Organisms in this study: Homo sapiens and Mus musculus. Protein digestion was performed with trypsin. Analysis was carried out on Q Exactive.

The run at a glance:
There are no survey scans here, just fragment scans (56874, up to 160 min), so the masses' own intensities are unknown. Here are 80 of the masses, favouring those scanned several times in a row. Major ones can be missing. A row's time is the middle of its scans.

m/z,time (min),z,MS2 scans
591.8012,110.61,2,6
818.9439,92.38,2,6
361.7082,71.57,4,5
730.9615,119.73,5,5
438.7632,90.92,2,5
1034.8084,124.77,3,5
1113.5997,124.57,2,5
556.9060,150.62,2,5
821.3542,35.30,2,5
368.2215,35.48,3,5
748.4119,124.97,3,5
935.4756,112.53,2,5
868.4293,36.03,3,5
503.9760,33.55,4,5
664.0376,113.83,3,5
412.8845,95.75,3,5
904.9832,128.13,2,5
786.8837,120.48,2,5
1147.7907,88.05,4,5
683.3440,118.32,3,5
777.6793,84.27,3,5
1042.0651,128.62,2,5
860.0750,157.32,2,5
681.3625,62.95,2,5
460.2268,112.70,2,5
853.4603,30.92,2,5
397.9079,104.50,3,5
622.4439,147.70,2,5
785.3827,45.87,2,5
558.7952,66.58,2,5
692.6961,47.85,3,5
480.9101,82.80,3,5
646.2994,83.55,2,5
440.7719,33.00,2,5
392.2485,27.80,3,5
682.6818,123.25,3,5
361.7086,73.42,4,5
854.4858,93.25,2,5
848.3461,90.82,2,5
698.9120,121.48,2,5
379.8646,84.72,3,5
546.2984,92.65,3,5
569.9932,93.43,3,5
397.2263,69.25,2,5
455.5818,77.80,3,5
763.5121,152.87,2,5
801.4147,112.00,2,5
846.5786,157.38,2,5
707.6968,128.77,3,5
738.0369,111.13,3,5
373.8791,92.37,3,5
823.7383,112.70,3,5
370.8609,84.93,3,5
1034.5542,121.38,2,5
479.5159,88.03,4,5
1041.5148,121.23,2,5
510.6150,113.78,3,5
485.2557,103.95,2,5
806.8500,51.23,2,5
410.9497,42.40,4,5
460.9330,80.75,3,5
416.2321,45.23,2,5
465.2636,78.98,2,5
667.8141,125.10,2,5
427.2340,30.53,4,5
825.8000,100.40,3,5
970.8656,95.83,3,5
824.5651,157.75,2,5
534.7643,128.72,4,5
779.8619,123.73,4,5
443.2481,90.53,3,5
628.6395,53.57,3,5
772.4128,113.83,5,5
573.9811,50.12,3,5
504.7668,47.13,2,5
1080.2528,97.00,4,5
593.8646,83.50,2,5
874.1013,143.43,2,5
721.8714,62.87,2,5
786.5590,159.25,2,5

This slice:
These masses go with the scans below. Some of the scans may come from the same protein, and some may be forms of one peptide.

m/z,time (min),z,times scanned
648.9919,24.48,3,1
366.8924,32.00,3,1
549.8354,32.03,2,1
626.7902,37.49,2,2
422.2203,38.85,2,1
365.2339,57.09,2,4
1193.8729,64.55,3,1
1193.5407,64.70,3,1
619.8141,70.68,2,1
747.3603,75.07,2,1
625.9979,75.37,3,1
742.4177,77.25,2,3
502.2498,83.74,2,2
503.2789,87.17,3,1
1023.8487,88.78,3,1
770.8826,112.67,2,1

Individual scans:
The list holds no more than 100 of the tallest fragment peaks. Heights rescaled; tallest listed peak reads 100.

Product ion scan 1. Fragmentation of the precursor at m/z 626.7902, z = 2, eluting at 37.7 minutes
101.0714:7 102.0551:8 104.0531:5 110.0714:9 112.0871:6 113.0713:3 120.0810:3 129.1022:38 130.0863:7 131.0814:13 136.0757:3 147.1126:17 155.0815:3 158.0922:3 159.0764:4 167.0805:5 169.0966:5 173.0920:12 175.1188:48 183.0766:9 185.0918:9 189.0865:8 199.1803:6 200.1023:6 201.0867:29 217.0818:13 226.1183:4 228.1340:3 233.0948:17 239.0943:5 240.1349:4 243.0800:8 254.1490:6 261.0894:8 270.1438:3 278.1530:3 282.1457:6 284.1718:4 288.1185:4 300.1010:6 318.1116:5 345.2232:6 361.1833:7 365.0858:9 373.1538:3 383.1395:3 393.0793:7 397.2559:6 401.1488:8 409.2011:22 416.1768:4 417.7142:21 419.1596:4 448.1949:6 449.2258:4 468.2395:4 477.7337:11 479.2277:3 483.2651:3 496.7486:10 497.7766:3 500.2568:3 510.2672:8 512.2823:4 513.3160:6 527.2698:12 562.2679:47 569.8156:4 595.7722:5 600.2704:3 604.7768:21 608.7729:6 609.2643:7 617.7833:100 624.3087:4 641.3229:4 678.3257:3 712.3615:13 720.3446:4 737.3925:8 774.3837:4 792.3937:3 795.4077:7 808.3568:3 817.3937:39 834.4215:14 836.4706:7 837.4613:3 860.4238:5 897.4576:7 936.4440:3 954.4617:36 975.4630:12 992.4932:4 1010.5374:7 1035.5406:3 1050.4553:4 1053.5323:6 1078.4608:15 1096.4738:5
Annotated peaks: y1 +R = 175.1188; y3 +GE = 361.1833; y7 = 834.4215; y7++ = 417.7142; y8++ +T = 468.2395; y9 +G = 992.4932; y9++ = 496.7486; y10++ +M = 562.2679; b2 +EM = 261.0894; b3 +G = 318.1116; b4 +T = 419.1596; b10 = 1078.4608; y1-NH3 = 158.0922; y4-NH3 = 500.2568; y6-NH3 = 720.3446; y7-NH3 = 817.3937; y7-NH3++ = 409.2011; y9-NH3 = 975.4630; b2-H2O = 243.0800; b3-H2O = 300.1010; b4-H2O = 401.1488; a1 = 102.0551; a2 = 233.0948; precursor-H2O++ = 617.7833; GT-CO internal = 131.0814; PG internal = 155.0815; GT internal = 159.0764; immonium M = 104.0531; immonium R-NH3 = 112.0871; immonium Y = 136.0757
What it could be:
1. EMGTPGYRGER 0.99
Source protein: Ribosomal protein uL30-like (RPL7L1, Q6DKI1)

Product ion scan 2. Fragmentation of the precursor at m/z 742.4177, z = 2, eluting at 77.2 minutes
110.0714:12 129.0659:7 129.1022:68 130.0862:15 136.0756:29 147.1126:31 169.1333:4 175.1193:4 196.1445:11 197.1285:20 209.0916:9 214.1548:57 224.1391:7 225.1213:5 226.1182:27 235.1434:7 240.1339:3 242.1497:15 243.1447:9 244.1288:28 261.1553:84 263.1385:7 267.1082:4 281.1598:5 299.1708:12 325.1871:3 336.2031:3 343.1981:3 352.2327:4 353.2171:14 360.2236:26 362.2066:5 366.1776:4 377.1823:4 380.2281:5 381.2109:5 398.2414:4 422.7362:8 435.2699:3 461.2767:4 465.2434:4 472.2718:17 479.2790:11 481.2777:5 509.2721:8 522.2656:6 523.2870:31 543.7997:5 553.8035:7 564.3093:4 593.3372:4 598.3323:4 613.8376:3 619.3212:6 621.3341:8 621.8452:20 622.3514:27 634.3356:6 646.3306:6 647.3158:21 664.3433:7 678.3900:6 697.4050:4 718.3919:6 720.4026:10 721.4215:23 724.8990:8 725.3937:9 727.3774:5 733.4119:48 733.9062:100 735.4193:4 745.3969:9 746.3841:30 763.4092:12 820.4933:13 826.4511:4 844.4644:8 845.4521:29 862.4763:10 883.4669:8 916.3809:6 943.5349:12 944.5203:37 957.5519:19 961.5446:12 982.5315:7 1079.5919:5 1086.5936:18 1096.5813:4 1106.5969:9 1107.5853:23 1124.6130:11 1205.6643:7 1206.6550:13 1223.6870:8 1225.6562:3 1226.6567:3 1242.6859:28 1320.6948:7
Annotated peaks: y1 +K = 147.1126; y2 +N = 261.1553; y3 +V = 360.2236; y4 +Y = 523.2870; y5 +V = 622.3514; y6 +V = 721.4215; y7 +V = 820.4933; y8 +H = 957.5519; y8++ = 479.2790; y9 +E = 1086.5936; y9++ = 543.7997; y10++ +V = 593.3372; y11 +G = 1242.6859; y11++ = 621.8452; y12++ +I = 678.3900; b2 +QI = 242.1497; b3 +G = 299.1708; b4 +V = 398.2414; b6 +EH = 664.3433; b7 +V = 763.4092; b8 +V = 862.4763; b9 +V = 961.5446; b9++ = 481.2777; b10 +Y = 1124.6130; b11 +V = 1223.6870; y1-H2O = 129.1022; y1-NH3 = 130.0862; y2-H2O = 243.1447; y2-NH3 = 244.1288; y3-NH3 = 343.1981; y11-NH3 = 1225.6562; b2-H2O = 224.1391; b2-NH3 = 225.1213; b3-H2O = 281.1598; b4-H2O = 380.2281; b4-NH3 = 381.2109; b5-H2O = 509.2721; b6-H2O = 646.3306; b6-NH3 = 647.3158; b7-H2O = 745.3969; b7-NH3 = 746.3841; b8-H2O = 844.4644; b8-NH3 = 845.4521; b8-H2O++ = 422.7362; b9-H2O = 943.5349; b9-NH3 = 944.5203; b9-H2O++ = 472.2718; b10-H2O = 1106.5969; b10-NH3 = 1107.5853; b10-H2O++ = 553.8035; b11-H2O = 1205.6643; b11-NH3 = 1206.6550; b12-NH3 = 1320.6948; a2 = 214.1548; a7 = 735.4193; precursor-H2O++ = 733.4119; precursor-NH3++ = 733.9062; VY-CO internal = 235.1434; VY internal = 263.1385; EH internal = 267.1082; HVV internal = 336.2031; VVY internal = 362.2066; VEH internal = 366.1776; YVN internal = 377.1823; HVVV internal = 435.2699; VVVY internal = 461.2767; VEHV internal = 465.2434; immonium H = 110.0714; immonium Y = 136.0756; y11-NH3 isotope = 1226.6567
What it could be:
1. QIGVEHVVVYVNK 0.99
Source protein: Elongation factor Tu, mitochondrial (TUFM, P49411)

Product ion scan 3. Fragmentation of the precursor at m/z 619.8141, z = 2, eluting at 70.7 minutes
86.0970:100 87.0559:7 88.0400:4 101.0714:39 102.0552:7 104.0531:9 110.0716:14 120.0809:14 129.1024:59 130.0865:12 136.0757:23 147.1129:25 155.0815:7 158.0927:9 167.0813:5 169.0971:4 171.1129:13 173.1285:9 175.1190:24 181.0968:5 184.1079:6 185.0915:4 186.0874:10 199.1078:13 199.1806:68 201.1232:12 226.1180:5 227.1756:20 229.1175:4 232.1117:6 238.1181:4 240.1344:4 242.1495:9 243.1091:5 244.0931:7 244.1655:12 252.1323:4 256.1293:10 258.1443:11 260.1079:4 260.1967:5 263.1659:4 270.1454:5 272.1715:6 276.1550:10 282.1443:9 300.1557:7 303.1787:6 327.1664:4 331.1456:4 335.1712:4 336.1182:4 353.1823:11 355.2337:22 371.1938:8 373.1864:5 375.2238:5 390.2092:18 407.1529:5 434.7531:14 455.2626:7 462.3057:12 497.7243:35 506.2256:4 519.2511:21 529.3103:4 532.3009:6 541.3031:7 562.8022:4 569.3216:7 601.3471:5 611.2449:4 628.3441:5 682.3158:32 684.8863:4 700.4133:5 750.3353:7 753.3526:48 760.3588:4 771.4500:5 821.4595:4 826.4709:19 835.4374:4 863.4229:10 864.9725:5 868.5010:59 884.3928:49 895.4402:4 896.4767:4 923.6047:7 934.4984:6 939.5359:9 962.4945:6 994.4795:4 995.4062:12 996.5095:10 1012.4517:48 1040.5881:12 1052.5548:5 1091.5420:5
Annotated peaks: y1 +R = 175.1190; y2 +Q = 303.1787; y3 +S = 390.2092; y4 +E = 519.2511; y5 +Y = 682.3158; y6 +A = 753.3526; y7 +M = 884.3928; y8 +Q = 1012.4517; b2 +LI = 227.1756; b3 +Q = 355.2337; y1-NH3 = 158.0927; y3-NH3 = 373.1864; y8-H2O++ = 497.7243; a2 = 199.1806; QM-CO internal = 232.1117; IQ internal = 242.1495; QM internal = 260.1079; QMA internal = 331.1456; immonium L/I = 86.0970; immonium Q = 101.0714; immonium E = 102.0552; immonium M = 104.0531; immonium Y = 136.0757
What it could be:
1. LIQMAYESQR 0.99
Source protein: E3 ubiquitin-protein ligase LRSAM1 (LRSAM1, Q6UWE0)

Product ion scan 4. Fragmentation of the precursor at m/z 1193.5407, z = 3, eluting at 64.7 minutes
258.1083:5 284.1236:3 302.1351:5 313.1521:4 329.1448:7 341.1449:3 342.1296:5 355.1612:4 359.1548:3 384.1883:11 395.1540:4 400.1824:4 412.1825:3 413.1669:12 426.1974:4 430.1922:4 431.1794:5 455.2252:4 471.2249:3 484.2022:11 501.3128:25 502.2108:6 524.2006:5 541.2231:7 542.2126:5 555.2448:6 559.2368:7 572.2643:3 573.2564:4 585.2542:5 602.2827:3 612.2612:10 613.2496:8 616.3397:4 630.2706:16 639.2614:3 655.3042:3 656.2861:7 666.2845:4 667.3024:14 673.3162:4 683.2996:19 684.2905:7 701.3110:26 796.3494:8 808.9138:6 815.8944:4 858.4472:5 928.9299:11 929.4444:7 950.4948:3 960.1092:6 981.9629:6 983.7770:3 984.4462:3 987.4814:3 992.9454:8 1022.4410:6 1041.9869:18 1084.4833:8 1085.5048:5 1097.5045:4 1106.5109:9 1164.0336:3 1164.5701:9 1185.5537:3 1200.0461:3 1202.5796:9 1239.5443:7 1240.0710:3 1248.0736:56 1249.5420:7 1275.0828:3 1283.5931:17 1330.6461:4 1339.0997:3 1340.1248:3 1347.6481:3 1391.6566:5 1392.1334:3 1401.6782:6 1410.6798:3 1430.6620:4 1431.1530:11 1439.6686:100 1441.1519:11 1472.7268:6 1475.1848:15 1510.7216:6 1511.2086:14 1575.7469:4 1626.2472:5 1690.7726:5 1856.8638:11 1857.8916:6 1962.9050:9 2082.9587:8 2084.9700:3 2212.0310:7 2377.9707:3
Annotated peaks: y4 = 501.3128; y5 +D = 616.3397; y7 +NQ = 858.4472; y8 +E = 987.4814; y10 +SQ = 1202.5796; y11 +Q = 1330.6461; y12 +A = 1401.6782; y13 +A = 1472.7268; y15++ +SA = 815.8944; y17 +PE = 1856.8638; y17++ = 928.9299; y19 +PE = 2082.9587; y19++ = 1041.9869; y20 +E = 2212.0310; y20++ = 1106.5109; y21++ +D = 1164.0336; y23++ +PA = 1248.0736; y24++ +A = 1283.5931; y27++ +PSQ = 1439.6686; y28++ +A = 1475.1848; y29++ +A = 1510.7216; b3 +AQE = 329.1448; b4 +T = 430.1922; b5 +E = 559.2368; b6 +A = 630.2706; b7 +A = 701.3110; b11 = 1084.4833; y10-NH3 = 1185.5537; y18-H2O++ = 984.4462; y20-H2O++ = 1097.5045; y23-NH3++ = 1239.5443; y24-NH3++ = 1275.0828; y25-NH3++ = 1339.0997; y27-H2O++ = 1430.6620; y27-NH3++ = 1431.1530; b4-H2O = 412.1825; b4-NH3 = 413.1669; b5-H2O = 541.2231; b5-NH3 = 542.2126; b6-H2O = 612.2612; b6-NH3 = 613.2496; b7-H2O = 683.2996; b7-NH3 = 684.2905; a6 = 602.2827; a7 = 673.3162; QE internal = 258.1083; PAD internal = 284.1236; TEA internal = 302.1351; PSQ internal = 313.1521; QET-H2O internal = 341.1449; DEP internal = 342.1296; APAD internal = 355.1612; QET internal = 359.1548; APSQ internal = 384.1883; ETEA internal = 431.1794; PADEPE internal = 639.2614
What it could be:
1. AQETEAAPSQAPADEPEPESAAAQSQENQDTRPK 0.98
Source protein: Melanoma-associated antigen D2 (MAGED2, Q9UNF1)

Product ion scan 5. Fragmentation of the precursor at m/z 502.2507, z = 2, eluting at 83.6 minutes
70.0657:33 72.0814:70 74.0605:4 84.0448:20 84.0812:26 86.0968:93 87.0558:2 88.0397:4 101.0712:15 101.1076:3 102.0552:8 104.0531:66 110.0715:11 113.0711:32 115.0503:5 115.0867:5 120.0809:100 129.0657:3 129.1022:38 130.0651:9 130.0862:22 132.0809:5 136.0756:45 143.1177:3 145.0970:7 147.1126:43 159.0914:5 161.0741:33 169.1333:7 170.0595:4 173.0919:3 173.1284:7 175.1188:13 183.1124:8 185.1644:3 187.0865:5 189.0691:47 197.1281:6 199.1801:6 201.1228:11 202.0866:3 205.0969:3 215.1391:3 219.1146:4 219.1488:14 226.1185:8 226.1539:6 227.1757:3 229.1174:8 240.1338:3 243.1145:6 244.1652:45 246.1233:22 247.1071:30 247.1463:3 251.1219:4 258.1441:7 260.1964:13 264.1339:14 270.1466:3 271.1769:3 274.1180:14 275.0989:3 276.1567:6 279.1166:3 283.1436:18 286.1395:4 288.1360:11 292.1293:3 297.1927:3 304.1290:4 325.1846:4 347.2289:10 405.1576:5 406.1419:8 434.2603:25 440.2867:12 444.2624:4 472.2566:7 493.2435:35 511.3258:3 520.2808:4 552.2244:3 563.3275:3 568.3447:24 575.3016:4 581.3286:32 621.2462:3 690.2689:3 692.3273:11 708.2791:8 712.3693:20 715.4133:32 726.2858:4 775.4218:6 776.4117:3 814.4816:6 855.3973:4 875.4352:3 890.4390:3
Annotated peaks: y1 +K = 147.1126; y2 +L = 260.1964; y3 +S = 347.2289; y4 +S = 434.2603; y5 +F = 581.3286; y6 +M = 712.3693; y7 +Y = 875.4352; b2 +QY = 292.1293; y1-H2O = 129.1022; y1-NH3 = 130.0862; b2-H2O = 274.1180; b2-NH3 = 275.0989; b3-H2O = 405.1576; b3-NH3 = 406.1419; b4-H2O = 552.2244; b6-H2O = 726.2858; a1 = 101.0712; a2 = 264.1339; precursor-H2O++ = 493.2435; SL-CO internal = 173.1284; SL-H2O internal = 183.1124; SL internal = 201.1228; MF-CO internal = 251.1219; MF internal = 279.1166; immonium Q-NH3 = 84.0448; immonium K-NH3 = 84.0812; immonium L/I = 86.0968; immonium K = 101.1076; immonium M = 104.0531; immonium F = 120.0809; immonium Y = 136.0756
What it could be:
1. QYMFSSLK 0.99
Source protein: X-ray repair cross-complementing protein 5 (XRCC5, P13010)

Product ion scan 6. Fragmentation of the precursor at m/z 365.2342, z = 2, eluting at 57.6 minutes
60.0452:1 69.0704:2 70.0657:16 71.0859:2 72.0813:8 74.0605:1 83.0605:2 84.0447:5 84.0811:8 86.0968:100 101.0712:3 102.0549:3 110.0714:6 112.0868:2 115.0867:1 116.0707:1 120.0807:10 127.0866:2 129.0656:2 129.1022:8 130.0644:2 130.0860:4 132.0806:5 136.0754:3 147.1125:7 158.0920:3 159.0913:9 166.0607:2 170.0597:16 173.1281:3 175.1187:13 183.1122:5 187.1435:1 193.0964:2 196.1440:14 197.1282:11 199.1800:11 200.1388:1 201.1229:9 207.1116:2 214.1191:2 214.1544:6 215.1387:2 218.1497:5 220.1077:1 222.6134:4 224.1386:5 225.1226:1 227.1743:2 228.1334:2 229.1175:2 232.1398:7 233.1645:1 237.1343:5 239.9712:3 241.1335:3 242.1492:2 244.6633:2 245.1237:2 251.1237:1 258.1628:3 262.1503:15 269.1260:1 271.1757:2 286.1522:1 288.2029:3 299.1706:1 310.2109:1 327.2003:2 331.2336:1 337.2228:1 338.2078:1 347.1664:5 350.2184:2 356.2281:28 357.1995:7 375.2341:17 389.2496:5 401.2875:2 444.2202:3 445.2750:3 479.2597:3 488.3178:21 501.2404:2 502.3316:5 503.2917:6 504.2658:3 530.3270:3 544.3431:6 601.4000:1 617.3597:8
Annotated peaks: y1 +R = 175.1187; y2 +S = 262.1503; y3 +L = 375.2341; y4 +I = 488.3178; y4++ = 244.6633; b3 +AIG = 242.1492; y1-NH3 = 158.0920; y2-NH3 = 245.1237; b3-H2O = 224.1386; b4-H2O = 337.2228; a3 = 214.1544; precursor-H2O++ = 356.2281; LS-CO internal = 173.1281; LS-H2O internal = 183.1122; IL-CO internal = 199.1800; LS internal = 201.1229; IL internal = 227.1743; immonium S = 60.0452; immonium L/I = 86.0968; immonium R-NH3 = 112.0868
What it could be:
1. AIGILSR 0.60

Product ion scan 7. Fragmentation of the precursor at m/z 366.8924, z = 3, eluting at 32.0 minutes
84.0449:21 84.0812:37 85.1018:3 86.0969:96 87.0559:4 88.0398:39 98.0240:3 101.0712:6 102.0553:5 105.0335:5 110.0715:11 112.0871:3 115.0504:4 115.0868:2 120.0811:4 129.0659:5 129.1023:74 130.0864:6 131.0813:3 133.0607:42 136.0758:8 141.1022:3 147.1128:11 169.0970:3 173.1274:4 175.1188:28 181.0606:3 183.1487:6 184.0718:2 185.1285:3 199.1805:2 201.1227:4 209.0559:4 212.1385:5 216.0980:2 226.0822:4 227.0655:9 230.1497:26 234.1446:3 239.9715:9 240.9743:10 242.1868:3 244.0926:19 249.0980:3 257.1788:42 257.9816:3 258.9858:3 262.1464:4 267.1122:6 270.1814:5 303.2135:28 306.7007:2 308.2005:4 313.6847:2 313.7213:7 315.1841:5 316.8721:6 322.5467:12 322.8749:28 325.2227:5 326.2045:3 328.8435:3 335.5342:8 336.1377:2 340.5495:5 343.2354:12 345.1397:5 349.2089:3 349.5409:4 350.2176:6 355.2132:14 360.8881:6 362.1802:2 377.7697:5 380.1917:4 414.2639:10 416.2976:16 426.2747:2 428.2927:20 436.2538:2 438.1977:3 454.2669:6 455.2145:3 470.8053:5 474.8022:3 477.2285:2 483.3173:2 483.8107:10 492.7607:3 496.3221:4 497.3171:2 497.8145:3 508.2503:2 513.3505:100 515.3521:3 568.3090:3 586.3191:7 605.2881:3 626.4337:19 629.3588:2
Annotated peaks: y1 +R = 175.1188; y2 +K = 303.2135; y3 +I = 416.2976; y4 +P = 513.3505; y4++ = 257.1788; y5 +I = 626.4337; y5++ = 313.7213; y6++ +K = 377.7697; y7++ +T = 428.2927; b2 +DQ = 244.0926; b3 +T = 345.1397; b5 +KI = 586.3191; y4-NH3 = 496.3221; y8-H2O++ = 483.3173; y8-NH3++ = 483.8107; b2-H2O = 226.0822; b2-NH3 = 227.0655; b5-H2O = 568.3090; b8-NH3++ = 454.2669; a1 = 88.0398; a2 = 216.0980; precursor-H2O+++ = 360.8881; TK-H2O internal = 212.1385; TK internal = 230.1497; KI internal = 242.1868; TKI-H2O internal = 325.2227; TKI internal = 343.2354; immonium Q-NH3 = 84.0449; immonium K-NH3 = 84.0812; immonium L/I = 86.0969; immonium Q = 101.0712; immonium R-NH3 = 112.0871
What it could be:
1. DQTKIPIKR 0.99
Source protein: Melanoma-associated antigen D2 (MAGED2, Q9UNF1) (or a close relative)

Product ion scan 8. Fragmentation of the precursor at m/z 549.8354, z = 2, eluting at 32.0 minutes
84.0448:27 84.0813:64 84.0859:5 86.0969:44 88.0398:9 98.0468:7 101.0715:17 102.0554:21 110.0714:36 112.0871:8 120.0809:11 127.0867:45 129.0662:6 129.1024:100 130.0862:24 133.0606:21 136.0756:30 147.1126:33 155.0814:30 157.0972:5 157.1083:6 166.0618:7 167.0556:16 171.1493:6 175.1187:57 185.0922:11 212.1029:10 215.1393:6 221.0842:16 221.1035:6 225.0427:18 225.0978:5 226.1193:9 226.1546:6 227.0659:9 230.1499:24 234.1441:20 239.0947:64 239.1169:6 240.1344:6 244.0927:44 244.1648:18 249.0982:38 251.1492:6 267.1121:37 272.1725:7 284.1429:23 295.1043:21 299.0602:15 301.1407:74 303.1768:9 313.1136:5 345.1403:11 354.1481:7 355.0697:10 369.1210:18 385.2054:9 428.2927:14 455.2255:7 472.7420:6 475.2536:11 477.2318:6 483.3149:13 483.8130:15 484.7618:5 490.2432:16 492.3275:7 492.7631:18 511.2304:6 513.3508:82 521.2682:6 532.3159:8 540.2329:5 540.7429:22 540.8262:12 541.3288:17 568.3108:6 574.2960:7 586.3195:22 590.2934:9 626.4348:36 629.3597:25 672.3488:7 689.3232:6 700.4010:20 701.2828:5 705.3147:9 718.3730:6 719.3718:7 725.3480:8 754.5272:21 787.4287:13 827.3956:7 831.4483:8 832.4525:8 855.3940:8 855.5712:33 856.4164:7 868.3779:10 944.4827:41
The same neutral mass as scan 7, in a different charge state and at about the same time. Shared peaks include that scan's b2, b3, b5, y1, y4, y5 and y7++.
Annotated peaks: y1 +R = 175.1187; y4 +PIK = 513.3508; y5 +I = 626.4348; y6 +K = 754.5272; y7 +T = 855.5712; y7++ = 428.2927; b2 +DQ = 244.0927; b3 +T = 345.1403; b5 +KI = 586.3195; y1-H2O = 157.1083; y8-H2O++ = 483.3149; y8-NH3++ = 483.8130; b2-NH3 = 227.0659; b4-H2O = 455.2255; b5-H2O = 568.3108; a1 = 88.0398; precursor-H2O++ = 540.8262; immonium Q-NH3 = 84.0448; immonium K-NH3 = 84.0813; immonium L/I = 86.0969; immonium Q = 101.0715; immonium R-NH3 = 112.0871
What it could be:
1. DQTKIPIKR 0.99
Source protein: Melanoma-associated antigen D2 (MAGED2, Q9UNF1) (or a close relative)
Likely interfering peptide: REGGDGEEQDVGDAGR, charge 3, m/z 549.57; its peaks: y3 = 303.1768; y6 = 574.2960; y7 = 689.3232; b7 = 701.2828

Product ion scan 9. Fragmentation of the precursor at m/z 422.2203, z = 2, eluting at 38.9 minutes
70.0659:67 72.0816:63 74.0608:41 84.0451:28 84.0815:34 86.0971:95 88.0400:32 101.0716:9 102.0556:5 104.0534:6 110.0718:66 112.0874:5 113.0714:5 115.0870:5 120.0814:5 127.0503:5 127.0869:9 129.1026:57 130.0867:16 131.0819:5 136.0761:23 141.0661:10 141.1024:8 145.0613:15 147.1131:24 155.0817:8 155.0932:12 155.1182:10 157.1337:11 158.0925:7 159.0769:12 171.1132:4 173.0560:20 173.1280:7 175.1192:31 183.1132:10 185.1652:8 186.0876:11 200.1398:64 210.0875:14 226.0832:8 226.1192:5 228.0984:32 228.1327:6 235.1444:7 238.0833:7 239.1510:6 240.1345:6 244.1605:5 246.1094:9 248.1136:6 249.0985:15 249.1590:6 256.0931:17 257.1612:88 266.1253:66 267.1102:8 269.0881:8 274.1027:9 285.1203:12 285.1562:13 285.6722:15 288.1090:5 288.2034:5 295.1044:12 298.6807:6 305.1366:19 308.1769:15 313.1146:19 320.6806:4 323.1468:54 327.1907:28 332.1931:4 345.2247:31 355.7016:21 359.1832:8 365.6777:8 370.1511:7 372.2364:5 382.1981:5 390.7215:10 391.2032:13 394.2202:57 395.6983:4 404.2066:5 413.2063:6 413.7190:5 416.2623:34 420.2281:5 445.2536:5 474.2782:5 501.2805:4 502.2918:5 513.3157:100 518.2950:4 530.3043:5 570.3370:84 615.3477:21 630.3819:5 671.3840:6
Annotated peaks: y1 +R = 175.1192; y2 +L = 288.2034; y3 +G = 345.2247; y4 +A = 416.2623; y5 +P = 513.3157; y5++ = 257.1612; y6 +G = 570.3370; y6++ = 285.6722; y7 +T = 671.3840; b2 +DG = 173.0560; b3 +T = 274.1027; y1-NH3 = 158.0925; y7-H2O++ = 327.1907; y8-H2O++ = 355.7016; b3-H2O = 256.0931; b4-H2O = 313.1146; a1 = 88.0400; a2 = 145.0613; a3 = 246.1094; GPA internal = 226.1192; immonium P = 70.0659; immonium T = 74.0608; immonium L/I = 86.0971; immonium R-NH3 = 112.0874
What it could be:
1. DGTGPAGLR 0.99
Source protein: Phagosome assembly factor 1 (PHAF1, Q9BSU1)

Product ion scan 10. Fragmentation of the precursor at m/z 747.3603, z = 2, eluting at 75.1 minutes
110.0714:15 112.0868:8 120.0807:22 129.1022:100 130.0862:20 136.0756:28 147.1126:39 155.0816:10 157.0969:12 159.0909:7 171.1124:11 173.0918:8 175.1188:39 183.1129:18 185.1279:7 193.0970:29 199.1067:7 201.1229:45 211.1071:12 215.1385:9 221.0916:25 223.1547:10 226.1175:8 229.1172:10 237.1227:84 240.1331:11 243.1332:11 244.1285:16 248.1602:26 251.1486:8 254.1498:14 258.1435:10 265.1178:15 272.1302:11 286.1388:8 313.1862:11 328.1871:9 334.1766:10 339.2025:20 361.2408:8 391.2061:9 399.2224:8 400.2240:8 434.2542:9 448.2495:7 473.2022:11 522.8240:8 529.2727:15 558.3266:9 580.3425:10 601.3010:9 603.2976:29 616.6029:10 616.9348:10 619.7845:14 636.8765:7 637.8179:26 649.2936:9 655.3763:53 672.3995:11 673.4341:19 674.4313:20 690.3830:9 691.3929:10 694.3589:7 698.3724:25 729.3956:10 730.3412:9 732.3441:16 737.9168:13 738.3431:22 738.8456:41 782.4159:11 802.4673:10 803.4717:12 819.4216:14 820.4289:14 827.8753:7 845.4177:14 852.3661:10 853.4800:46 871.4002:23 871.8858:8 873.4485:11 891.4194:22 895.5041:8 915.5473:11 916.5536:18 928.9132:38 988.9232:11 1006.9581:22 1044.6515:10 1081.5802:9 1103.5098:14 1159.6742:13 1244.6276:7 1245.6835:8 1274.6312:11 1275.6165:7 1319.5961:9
Annotated peaks: y1 +R = 175.1188; y4 +WQN = 603.2976; y5 +E = 732.3441; y6 +L = 845.4177; y8 +EE = 1103.5098; b3 +FSR = 391.2061; b5 +EE = 649.2936; b7 +LE = 891.4194; b10 +WQN = 1319.5961; precursor-NH3++ = 738.8456; immonium R-NH3 = 112.0868; immonium F = 120.0807; immonium W = 159.0909
What it could be:
1. FSREELEWQNR 0.99
Source protein: E3 ubiquitin-protein ligase LRSAM1 (LRSAM1, Q6UWE0)
Likely interfering peptide: GYLDKLEPSKITK, charge 2, m/z 746.42; its peaks: y1 = 147.1126; b2 = 221.0916; y2 = 248.1602; b3 = 334.1766; y3 = 361.2408; b6 = 690.3830; y7 = 802.4673; b7 = 819.4216; y8 = 915.5473

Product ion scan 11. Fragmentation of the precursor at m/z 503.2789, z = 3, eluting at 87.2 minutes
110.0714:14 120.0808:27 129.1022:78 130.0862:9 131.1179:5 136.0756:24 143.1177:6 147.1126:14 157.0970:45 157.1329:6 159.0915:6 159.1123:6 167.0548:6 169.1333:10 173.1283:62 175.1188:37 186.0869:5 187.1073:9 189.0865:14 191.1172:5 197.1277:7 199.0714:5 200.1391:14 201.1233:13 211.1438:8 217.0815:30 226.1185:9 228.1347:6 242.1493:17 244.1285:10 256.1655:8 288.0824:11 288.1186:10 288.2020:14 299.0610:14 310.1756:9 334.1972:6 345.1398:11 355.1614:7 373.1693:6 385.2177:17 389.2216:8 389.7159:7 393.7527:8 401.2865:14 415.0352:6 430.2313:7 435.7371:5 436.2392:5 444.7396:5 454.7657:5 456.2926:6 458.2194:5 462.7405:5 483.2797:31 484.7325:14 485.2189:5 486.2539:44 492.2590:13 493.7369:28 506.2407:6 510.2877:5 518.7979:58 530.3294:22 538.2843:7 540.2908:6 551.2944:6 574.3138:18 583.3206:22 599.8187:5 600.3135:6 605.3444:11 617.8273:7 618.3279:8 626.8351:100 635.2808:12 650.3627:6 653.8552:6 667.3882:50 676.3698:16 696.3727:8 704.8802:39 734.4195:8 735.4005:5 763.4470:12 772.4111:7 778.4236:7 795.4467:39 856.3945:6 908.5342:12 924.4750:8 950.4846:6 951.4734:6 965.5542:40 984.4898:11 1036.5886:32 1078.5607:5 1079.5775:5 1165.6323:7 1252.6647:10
Annotated peaks: y1 +R = 175.1188; y2 +L = 288.2020; y3 +I = 401.2865; y4 +E = 530.3294; y5 +H = 667.3882; y5++ = 334.1972; y6 +Q = 795.4467; y7 +L = 908.5342; y7++ = 454.7657; y8 +G = 965.5542; y8++ = 483.2797; y9 +A = 1036.5886; y9++ = 518.7979; y10 +E = 1165.6323; y10++ = 583.3206; y11 +S = 1252.6647; y11++ = 626.8351; y12++ +V = 676.3698; y13++ +G = 704.8802; b2 +VG = 157.0970; b3 +V = 256.1655; y5-NH3 = 650.3627; y6-NH3 = 778.4236; y6-H2O++ = 389.2216; y6-NH3++ = 389.7159; y9-NH3++ = 510.2877; y10-H2O++ = 574.3138; y11-H2O++ = 617.8273; y11-NH3++ = 618.3279; y13-NH3++ = 696.3727; a2 = 129.1022; VS-CO internal = 159.1123; VS internal = 187.1073; SE-CO internal = 189.0865; SE-H2O internal = 199.0714; SE internal = 217.0815; GVS-H2O internal = 226.1185; LQ internal = 242.1493; GVS internal = 244.1285; SEA internal = 288.1186; SEAG internal = 345.1398; GVSE internal = 373.1693; immonium H = 110.0714
What it could be:
1. VGVSEAGLQHEILR 0.99
Source protein: E3 ubiquitin-protein ligase LRSAM1 (LRSAM1, Q6UWE0)

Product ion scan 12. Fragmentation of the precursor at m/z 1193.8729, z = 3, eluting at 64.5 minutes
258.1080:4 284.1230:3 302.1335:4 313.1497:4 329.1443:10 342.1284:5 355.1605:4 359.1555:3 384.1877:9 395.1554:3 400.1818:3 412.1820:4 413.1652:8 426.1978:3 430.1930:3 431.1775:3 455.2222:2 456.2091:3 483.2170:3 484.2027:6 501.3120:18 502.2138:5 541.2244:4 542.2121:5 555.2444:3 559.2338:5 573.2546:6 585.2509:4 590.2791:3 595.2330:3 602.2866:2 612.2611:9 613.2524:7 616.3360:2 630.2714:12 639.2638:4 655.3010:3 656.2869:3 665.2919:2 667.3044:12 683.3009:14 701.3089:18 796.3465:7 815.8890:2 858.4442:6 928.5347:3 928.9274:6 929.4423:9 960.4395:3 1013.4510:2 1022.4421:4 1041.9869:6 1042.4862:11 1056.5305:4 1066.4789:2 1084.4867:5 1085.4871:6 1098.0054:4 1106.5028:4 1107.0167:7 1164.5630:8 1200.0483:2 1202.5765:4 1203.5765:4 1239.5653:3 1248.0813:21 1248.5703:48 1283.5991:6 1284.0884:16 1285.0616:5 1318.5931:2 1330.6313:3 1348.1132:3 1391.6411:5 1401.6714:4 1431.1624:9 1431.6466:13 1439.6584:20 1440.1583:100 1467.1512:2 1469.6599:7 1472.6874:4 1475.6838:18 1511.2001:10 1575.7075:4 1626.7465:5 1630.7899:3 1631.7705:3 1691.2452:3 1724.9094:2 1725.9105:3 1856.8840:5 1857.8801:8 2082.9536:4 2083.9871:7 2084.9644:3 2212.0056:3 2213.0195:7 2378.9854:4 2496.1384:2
Annotated peaks: none
What it could be: none found

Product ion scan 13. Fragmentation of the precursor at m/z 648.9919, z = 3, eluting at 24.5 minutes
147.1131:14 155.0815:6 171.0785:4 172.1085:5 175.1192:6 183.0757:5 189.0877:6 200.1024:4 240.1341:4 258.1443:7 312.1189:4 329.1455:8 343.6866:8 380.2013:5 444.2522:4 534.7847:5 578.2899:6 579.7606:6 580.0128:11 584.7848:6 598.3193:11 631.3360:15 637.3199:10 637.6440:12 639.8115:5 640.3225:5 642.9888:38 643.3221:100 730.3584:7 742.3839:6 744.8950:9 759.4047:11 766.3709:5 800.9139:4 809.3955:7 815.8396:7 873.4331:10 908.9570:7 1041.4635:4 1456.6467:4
Annotated peaks: y1 +K = 147.1131; y6 = 631.3360; y7 +Q = 759.4047; y7++ = 380.2013; y8++ +K = 444.2522; y11++ +EEQ = 637.3199; y13++ +SK = 744.8950; y15++ +EQ = 873.4331; y16++ +A = 908.9570; b2 +QA = 200.1024; b3 +E = 329.1455; y2-H2O = 258.1443; y7-NH3 = 742.3839; b2-NH3 = 183.0757; b3-NH3 = 312.1189; b9-NH3 = 1041.4635; b10-H2O++ = 584.7848; a2 = 172.1085; precursor-H2O+++ = 642.9888; precursor-NH3+++ = 643.3221
What it could be:
1. QAEQSKEEQKQGLNAEK 0.99
Source protein: Protein WWC2 (WWC2, Q6AWC2)

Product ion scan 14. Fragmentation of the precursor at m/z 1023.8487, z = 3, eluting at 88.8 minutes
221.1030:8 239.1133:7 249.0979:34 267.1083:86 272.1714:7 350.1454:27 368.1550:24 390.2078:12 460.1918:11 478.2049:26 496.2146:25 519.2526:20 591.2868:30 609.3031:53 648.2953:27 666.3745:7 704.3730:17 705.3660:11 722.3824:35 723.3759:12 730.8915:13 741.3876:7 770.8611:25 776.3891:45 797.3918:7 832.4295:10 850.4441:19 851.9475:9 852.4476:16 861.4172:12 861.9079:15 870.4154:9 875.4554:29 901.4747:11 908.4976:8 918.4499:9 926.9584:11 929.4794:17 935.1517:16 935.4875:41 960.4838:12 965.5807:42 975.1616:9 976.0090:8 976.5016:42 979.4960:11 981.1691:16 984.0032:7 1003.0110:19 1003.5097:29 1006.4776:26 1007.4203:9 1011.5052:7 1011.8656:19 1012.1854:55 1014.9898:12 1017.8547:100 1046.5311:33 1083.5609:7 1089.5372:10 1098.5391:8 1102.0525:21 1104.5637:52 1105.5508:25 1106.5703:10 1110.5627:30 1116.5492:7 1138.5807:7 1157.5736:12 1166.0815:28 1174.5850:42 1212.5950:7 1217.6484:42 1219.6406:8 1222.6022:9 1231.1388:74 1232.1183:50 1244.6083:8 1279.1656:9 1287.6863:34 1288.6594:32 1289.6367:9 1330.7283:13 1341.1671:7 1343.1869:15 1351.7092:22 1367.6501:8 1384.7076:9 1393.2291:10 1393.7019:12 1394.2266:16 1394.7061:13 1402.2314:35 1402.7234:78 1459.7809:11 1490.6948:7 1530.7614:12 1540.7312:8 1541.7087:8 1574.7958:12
Annotated peaks: y3 +QSR = 390.2078; y4 +E = 519.2526; y5 +E = 648.2953; y6 +K = 776.3891; y7 +V = 875.4554; y8 +T = 976.5016; y9 +Q = 1104.5637; y10 +L = 1217.6484; y11 +I = 1330.7283; y12 +E = 1459.7809; y13 +D = 1574.7958; y14++ +K = 851.9475; y17++ +SSQ = 1003.0110; y18++ +S = 1046.5311; y19++ +Q = 1110.5627; y20++ +Q = 1174.5850; y21++ +L = 1231.1388; y22++ +L = 1287.6863; y23++ +Q = 1351.7092; y23+++ = 901.4747; y24++ +T = 1402.2314; y24+++ = 935.1517; b2 +EH = 267.1083; b3 +T = 368.1550; b4 +Q = 496.2146; b5 +L = 609.3031; b6 +L = 722.3824; b7 +Q = 850.4441; b12 = 1367.6501; b15++ +KDE = 870.4154; b16++ +I = 926.9584; y19-NH3++ = 1102.0525; y20-NH3++ = 1166.0815; y21-NH3++ = 1222.6022; y22-NH3++ = 1279.1656; y23-NH3++ = 1343.1869; y24-H2O++ = 1393.2291; y24-NH3++ = 1393.7019; b2-H2O = 249.0979; b3-H2O = 350.1454; b4-H2O = 478.2049; b5-H2O = 591.2868; b6-H2O = 704.3730; b6-NH3 = 705.3660; b7-H2O = 832.4295; b8-H2O = 960.4838; b14-NH3++ = 797.3918; b15-H2O++ = 861.4172; b15-NH3++ = 861.9079; b16-NH3++ = 918.4499; b19-NH3++ = 1089.5372; b20-H2O++ = 1138.5807; a2 = 239.1133; precursor-H2O+++ = 1017.8547; y14++ isotope = 852.4476; y24+++ isotope = 935.4875; y17++ isotope = 1003.5097; y24++ isotope = 1402.7234
What it could be:
1. EHTQLLQQSSSQKDEILQTVKEEQSR 0.99
Source protein: E3 ubiquitin-protein ligase LRSAM1 (LRSAM1, Q6UWE0)

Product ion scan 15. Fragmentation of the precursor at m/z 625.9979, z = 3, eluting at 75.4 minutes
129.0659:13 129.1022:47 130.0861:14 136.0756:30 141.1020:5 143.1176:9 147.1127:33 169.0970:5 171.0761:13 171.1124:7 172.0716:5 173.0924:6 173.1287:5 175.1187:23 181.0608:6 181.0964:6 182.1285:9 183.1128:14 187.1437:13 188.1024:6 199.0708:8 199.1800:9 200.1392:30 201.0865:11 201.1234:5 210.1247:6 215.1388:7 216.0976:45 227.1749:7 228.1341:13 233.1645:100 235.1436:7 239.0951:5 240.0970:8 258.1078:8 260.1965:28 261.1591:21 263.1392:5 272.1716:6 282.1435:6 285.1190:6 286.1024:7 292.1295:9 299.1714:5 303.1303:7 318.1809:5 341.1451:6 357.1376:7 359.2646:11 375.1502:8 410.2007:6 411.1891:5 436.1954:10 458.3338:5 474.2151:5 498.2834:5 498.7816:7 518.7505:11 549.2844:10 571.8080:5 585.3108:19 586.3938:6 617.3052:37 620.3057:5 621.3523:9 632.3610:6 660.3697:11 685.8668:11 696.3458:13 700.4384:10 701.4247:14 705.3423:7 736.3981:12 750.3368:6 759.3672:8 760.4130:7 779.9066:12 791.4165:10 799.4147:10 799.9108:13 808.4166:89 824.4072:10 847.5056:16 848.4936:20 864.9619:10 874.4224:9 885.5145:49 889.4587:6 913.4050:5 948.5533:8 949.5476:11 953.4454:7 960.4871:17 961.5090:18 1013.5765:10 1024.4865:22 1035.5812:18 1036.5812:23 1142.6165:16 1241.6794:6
Annotated peaks: y1 +R = 175.1187; y6 = 660.3697; y8 +PK = 885.5145; y9 +Q = 1013.5765; y10 +E = 1142.6165; y10++ = 571.8080; y11 +V = 1241.6794; y11++ = 621.3523; y12++ +E = 685.8668; y13++ +T = 736.3981; y14++ +S = 779.9066; y15++ +G = 808.4166; y16++ +L = 864.9619; b2 +FL = 261.1591; b3 +G = 318.1809; y9-H2O++ = 498.2834; y9-NH3++ = 498.7816; y15-H2O++ = 799.4147; y15-NH3++ = 799.9108; a2 = 233.1645; GSTE internal = 375.1502
What it could be:
1. FLGSTEVEQPKGTEVVR 0.99
Source protein: PTB domain-containing engulfment adapter protein 1 (GULP1, Q9UBP9)
Likely interfering peptide: TNSTFNQVVLK, charge 2, m/z 625.84; its peaks: y1 = 147.1127; b2 = 216.0976; y2 = 260.1965; b3 = 303.1303; y3 = 359.2646; y4 = 458.3338; y5 = 586.3938; y6 = 700.4384; y7 = 847.5056; y8 = 948.5533; y9 = 1035.5812

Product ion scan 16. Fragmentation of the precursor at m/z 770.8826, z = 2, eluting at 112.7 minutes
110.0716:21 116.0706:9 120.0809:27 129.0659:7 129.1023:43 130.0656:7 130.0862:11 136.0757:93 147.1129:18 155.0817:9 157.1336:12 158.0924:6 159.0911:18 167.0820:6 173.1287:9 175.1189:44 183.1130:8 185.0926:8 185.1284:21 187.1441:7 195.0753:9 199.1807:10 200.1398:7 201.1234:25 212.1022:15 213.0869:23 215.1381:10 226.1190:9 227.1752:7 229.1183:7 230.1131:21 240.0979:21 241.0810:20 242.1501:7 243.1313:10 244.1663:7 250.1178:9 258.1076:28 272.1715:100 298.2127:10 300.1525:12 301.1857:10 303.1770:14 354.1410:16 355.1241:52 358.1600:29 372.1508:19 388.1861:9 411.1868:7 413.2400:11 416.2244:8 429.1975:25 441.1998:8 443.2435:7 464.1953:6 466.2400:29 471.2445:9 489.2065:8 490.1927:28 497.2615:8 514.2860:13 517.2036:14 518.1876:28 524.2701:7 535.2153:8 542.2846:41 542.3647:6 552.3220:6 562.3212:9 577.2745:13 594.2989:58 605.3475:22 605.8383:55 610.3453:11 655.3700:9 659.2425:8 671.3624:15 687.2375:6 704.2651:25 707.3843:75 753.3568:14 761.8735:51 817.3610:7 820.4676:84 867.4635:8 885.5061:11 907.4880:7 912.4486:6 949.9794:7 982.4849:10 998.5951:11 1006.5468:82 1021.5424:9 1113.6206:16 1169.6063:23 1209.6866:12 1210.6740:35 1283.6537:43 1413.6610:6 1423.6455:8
Annotated peaks: y1 +R = 175.1189; y2 +Q = 303.1770; y3 +Y = 466.2400; y4 +Q = 594.2989; y5 +I = 707.3843; y6 +L = 820.4676; y7 +W = 1006.5468; y8 +Y = 1169.6063; y9 +N = 1283.6537; b2 +QE = 258.1076; b3 +N = 372.1508; b4 +Y = 535.2153; y1-NH3 = 158.0924; y4-NH3 = 577.2745; b2-H2O = 240.0979; b2-NH3 = 241.0810; b3-H2O = 354.1410; b3-NH3 = 355.1241; b4-H2O = 517.2036; b4-NH3 = 518.1876; b5-NH3 = 704.2651; a2 = 230.1131; precursor-H2O++ = 761.8735; LI-CO internal = 199.1807; LI internal = 227.1752; IQ internal = 242.1501; NYW internal = 464.1953; immonium Y = 136.0757; immonium W = 159.0911
What it could be:
1. QENYWLIQYQR 0.99
Source protein: E3 ubiquitin-protein ligase LRSAM1 (LRSAM1, Q6UWE0)

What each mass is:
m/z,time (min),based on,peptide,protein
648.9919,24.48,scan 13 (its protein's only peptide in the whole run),QAEQSKEEQKQGLNAEK,WWC2 (rests on one peptide)
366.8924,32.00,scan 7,DQTKIPIKR,MAGED2 (or a close relative)
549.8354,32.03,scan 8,DQTKIPIKR,MAGED2 (or a close relative)
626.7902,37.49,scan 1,EMGTPGYRGER,RPL7L1
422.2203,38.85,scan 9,DGTGPAGLR,PHAF1
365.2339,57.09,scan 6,AIGILSR (uncertain),-
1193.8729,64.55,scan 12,unknown,-
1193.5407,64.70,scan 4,AQETEAAPSQAPADEPEPESAAAQSQENQDTRPK,MAGED2
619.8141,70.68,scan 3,LIQMAYESQR,LRSAM1
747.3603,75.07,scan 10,FSREELEWQNR,LRSAM1
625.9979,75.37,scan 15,FLGSTEVEQPKGTEVVR,GULP1
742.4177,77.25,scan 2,QIGVEHVVVYVNK,TUFM
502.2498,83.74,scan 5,QYMFSSLK,XRCC5
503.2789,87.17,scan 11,VGVSEAGLQHEILR,LRSAM1
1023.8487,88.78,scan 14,EHTQLLQQSSSQKDEILQTVKEEQSR,LRSAM1
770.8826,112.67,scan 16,QENYWLIQYQR,LRSAM1

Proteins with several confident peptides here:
- Scans 3, 10, 11, 14 and 16: 5 peptides of E3 ubiquitin-protein ligase LRSAM1 (LRSAM1, Q6UWE0). These scans cover residues 242-252, 280-305, 401-410, 544-554 and 611-624 of its 723 residues.
- Scans 4, 7 and 8: 2 peptides of Melanoma-associated antigen D2 (MAGED2, Q9UNF1). These scans cover residues 138-171 and 294-302 of its 606 residues. 1 of the peptides could also come from a close relative.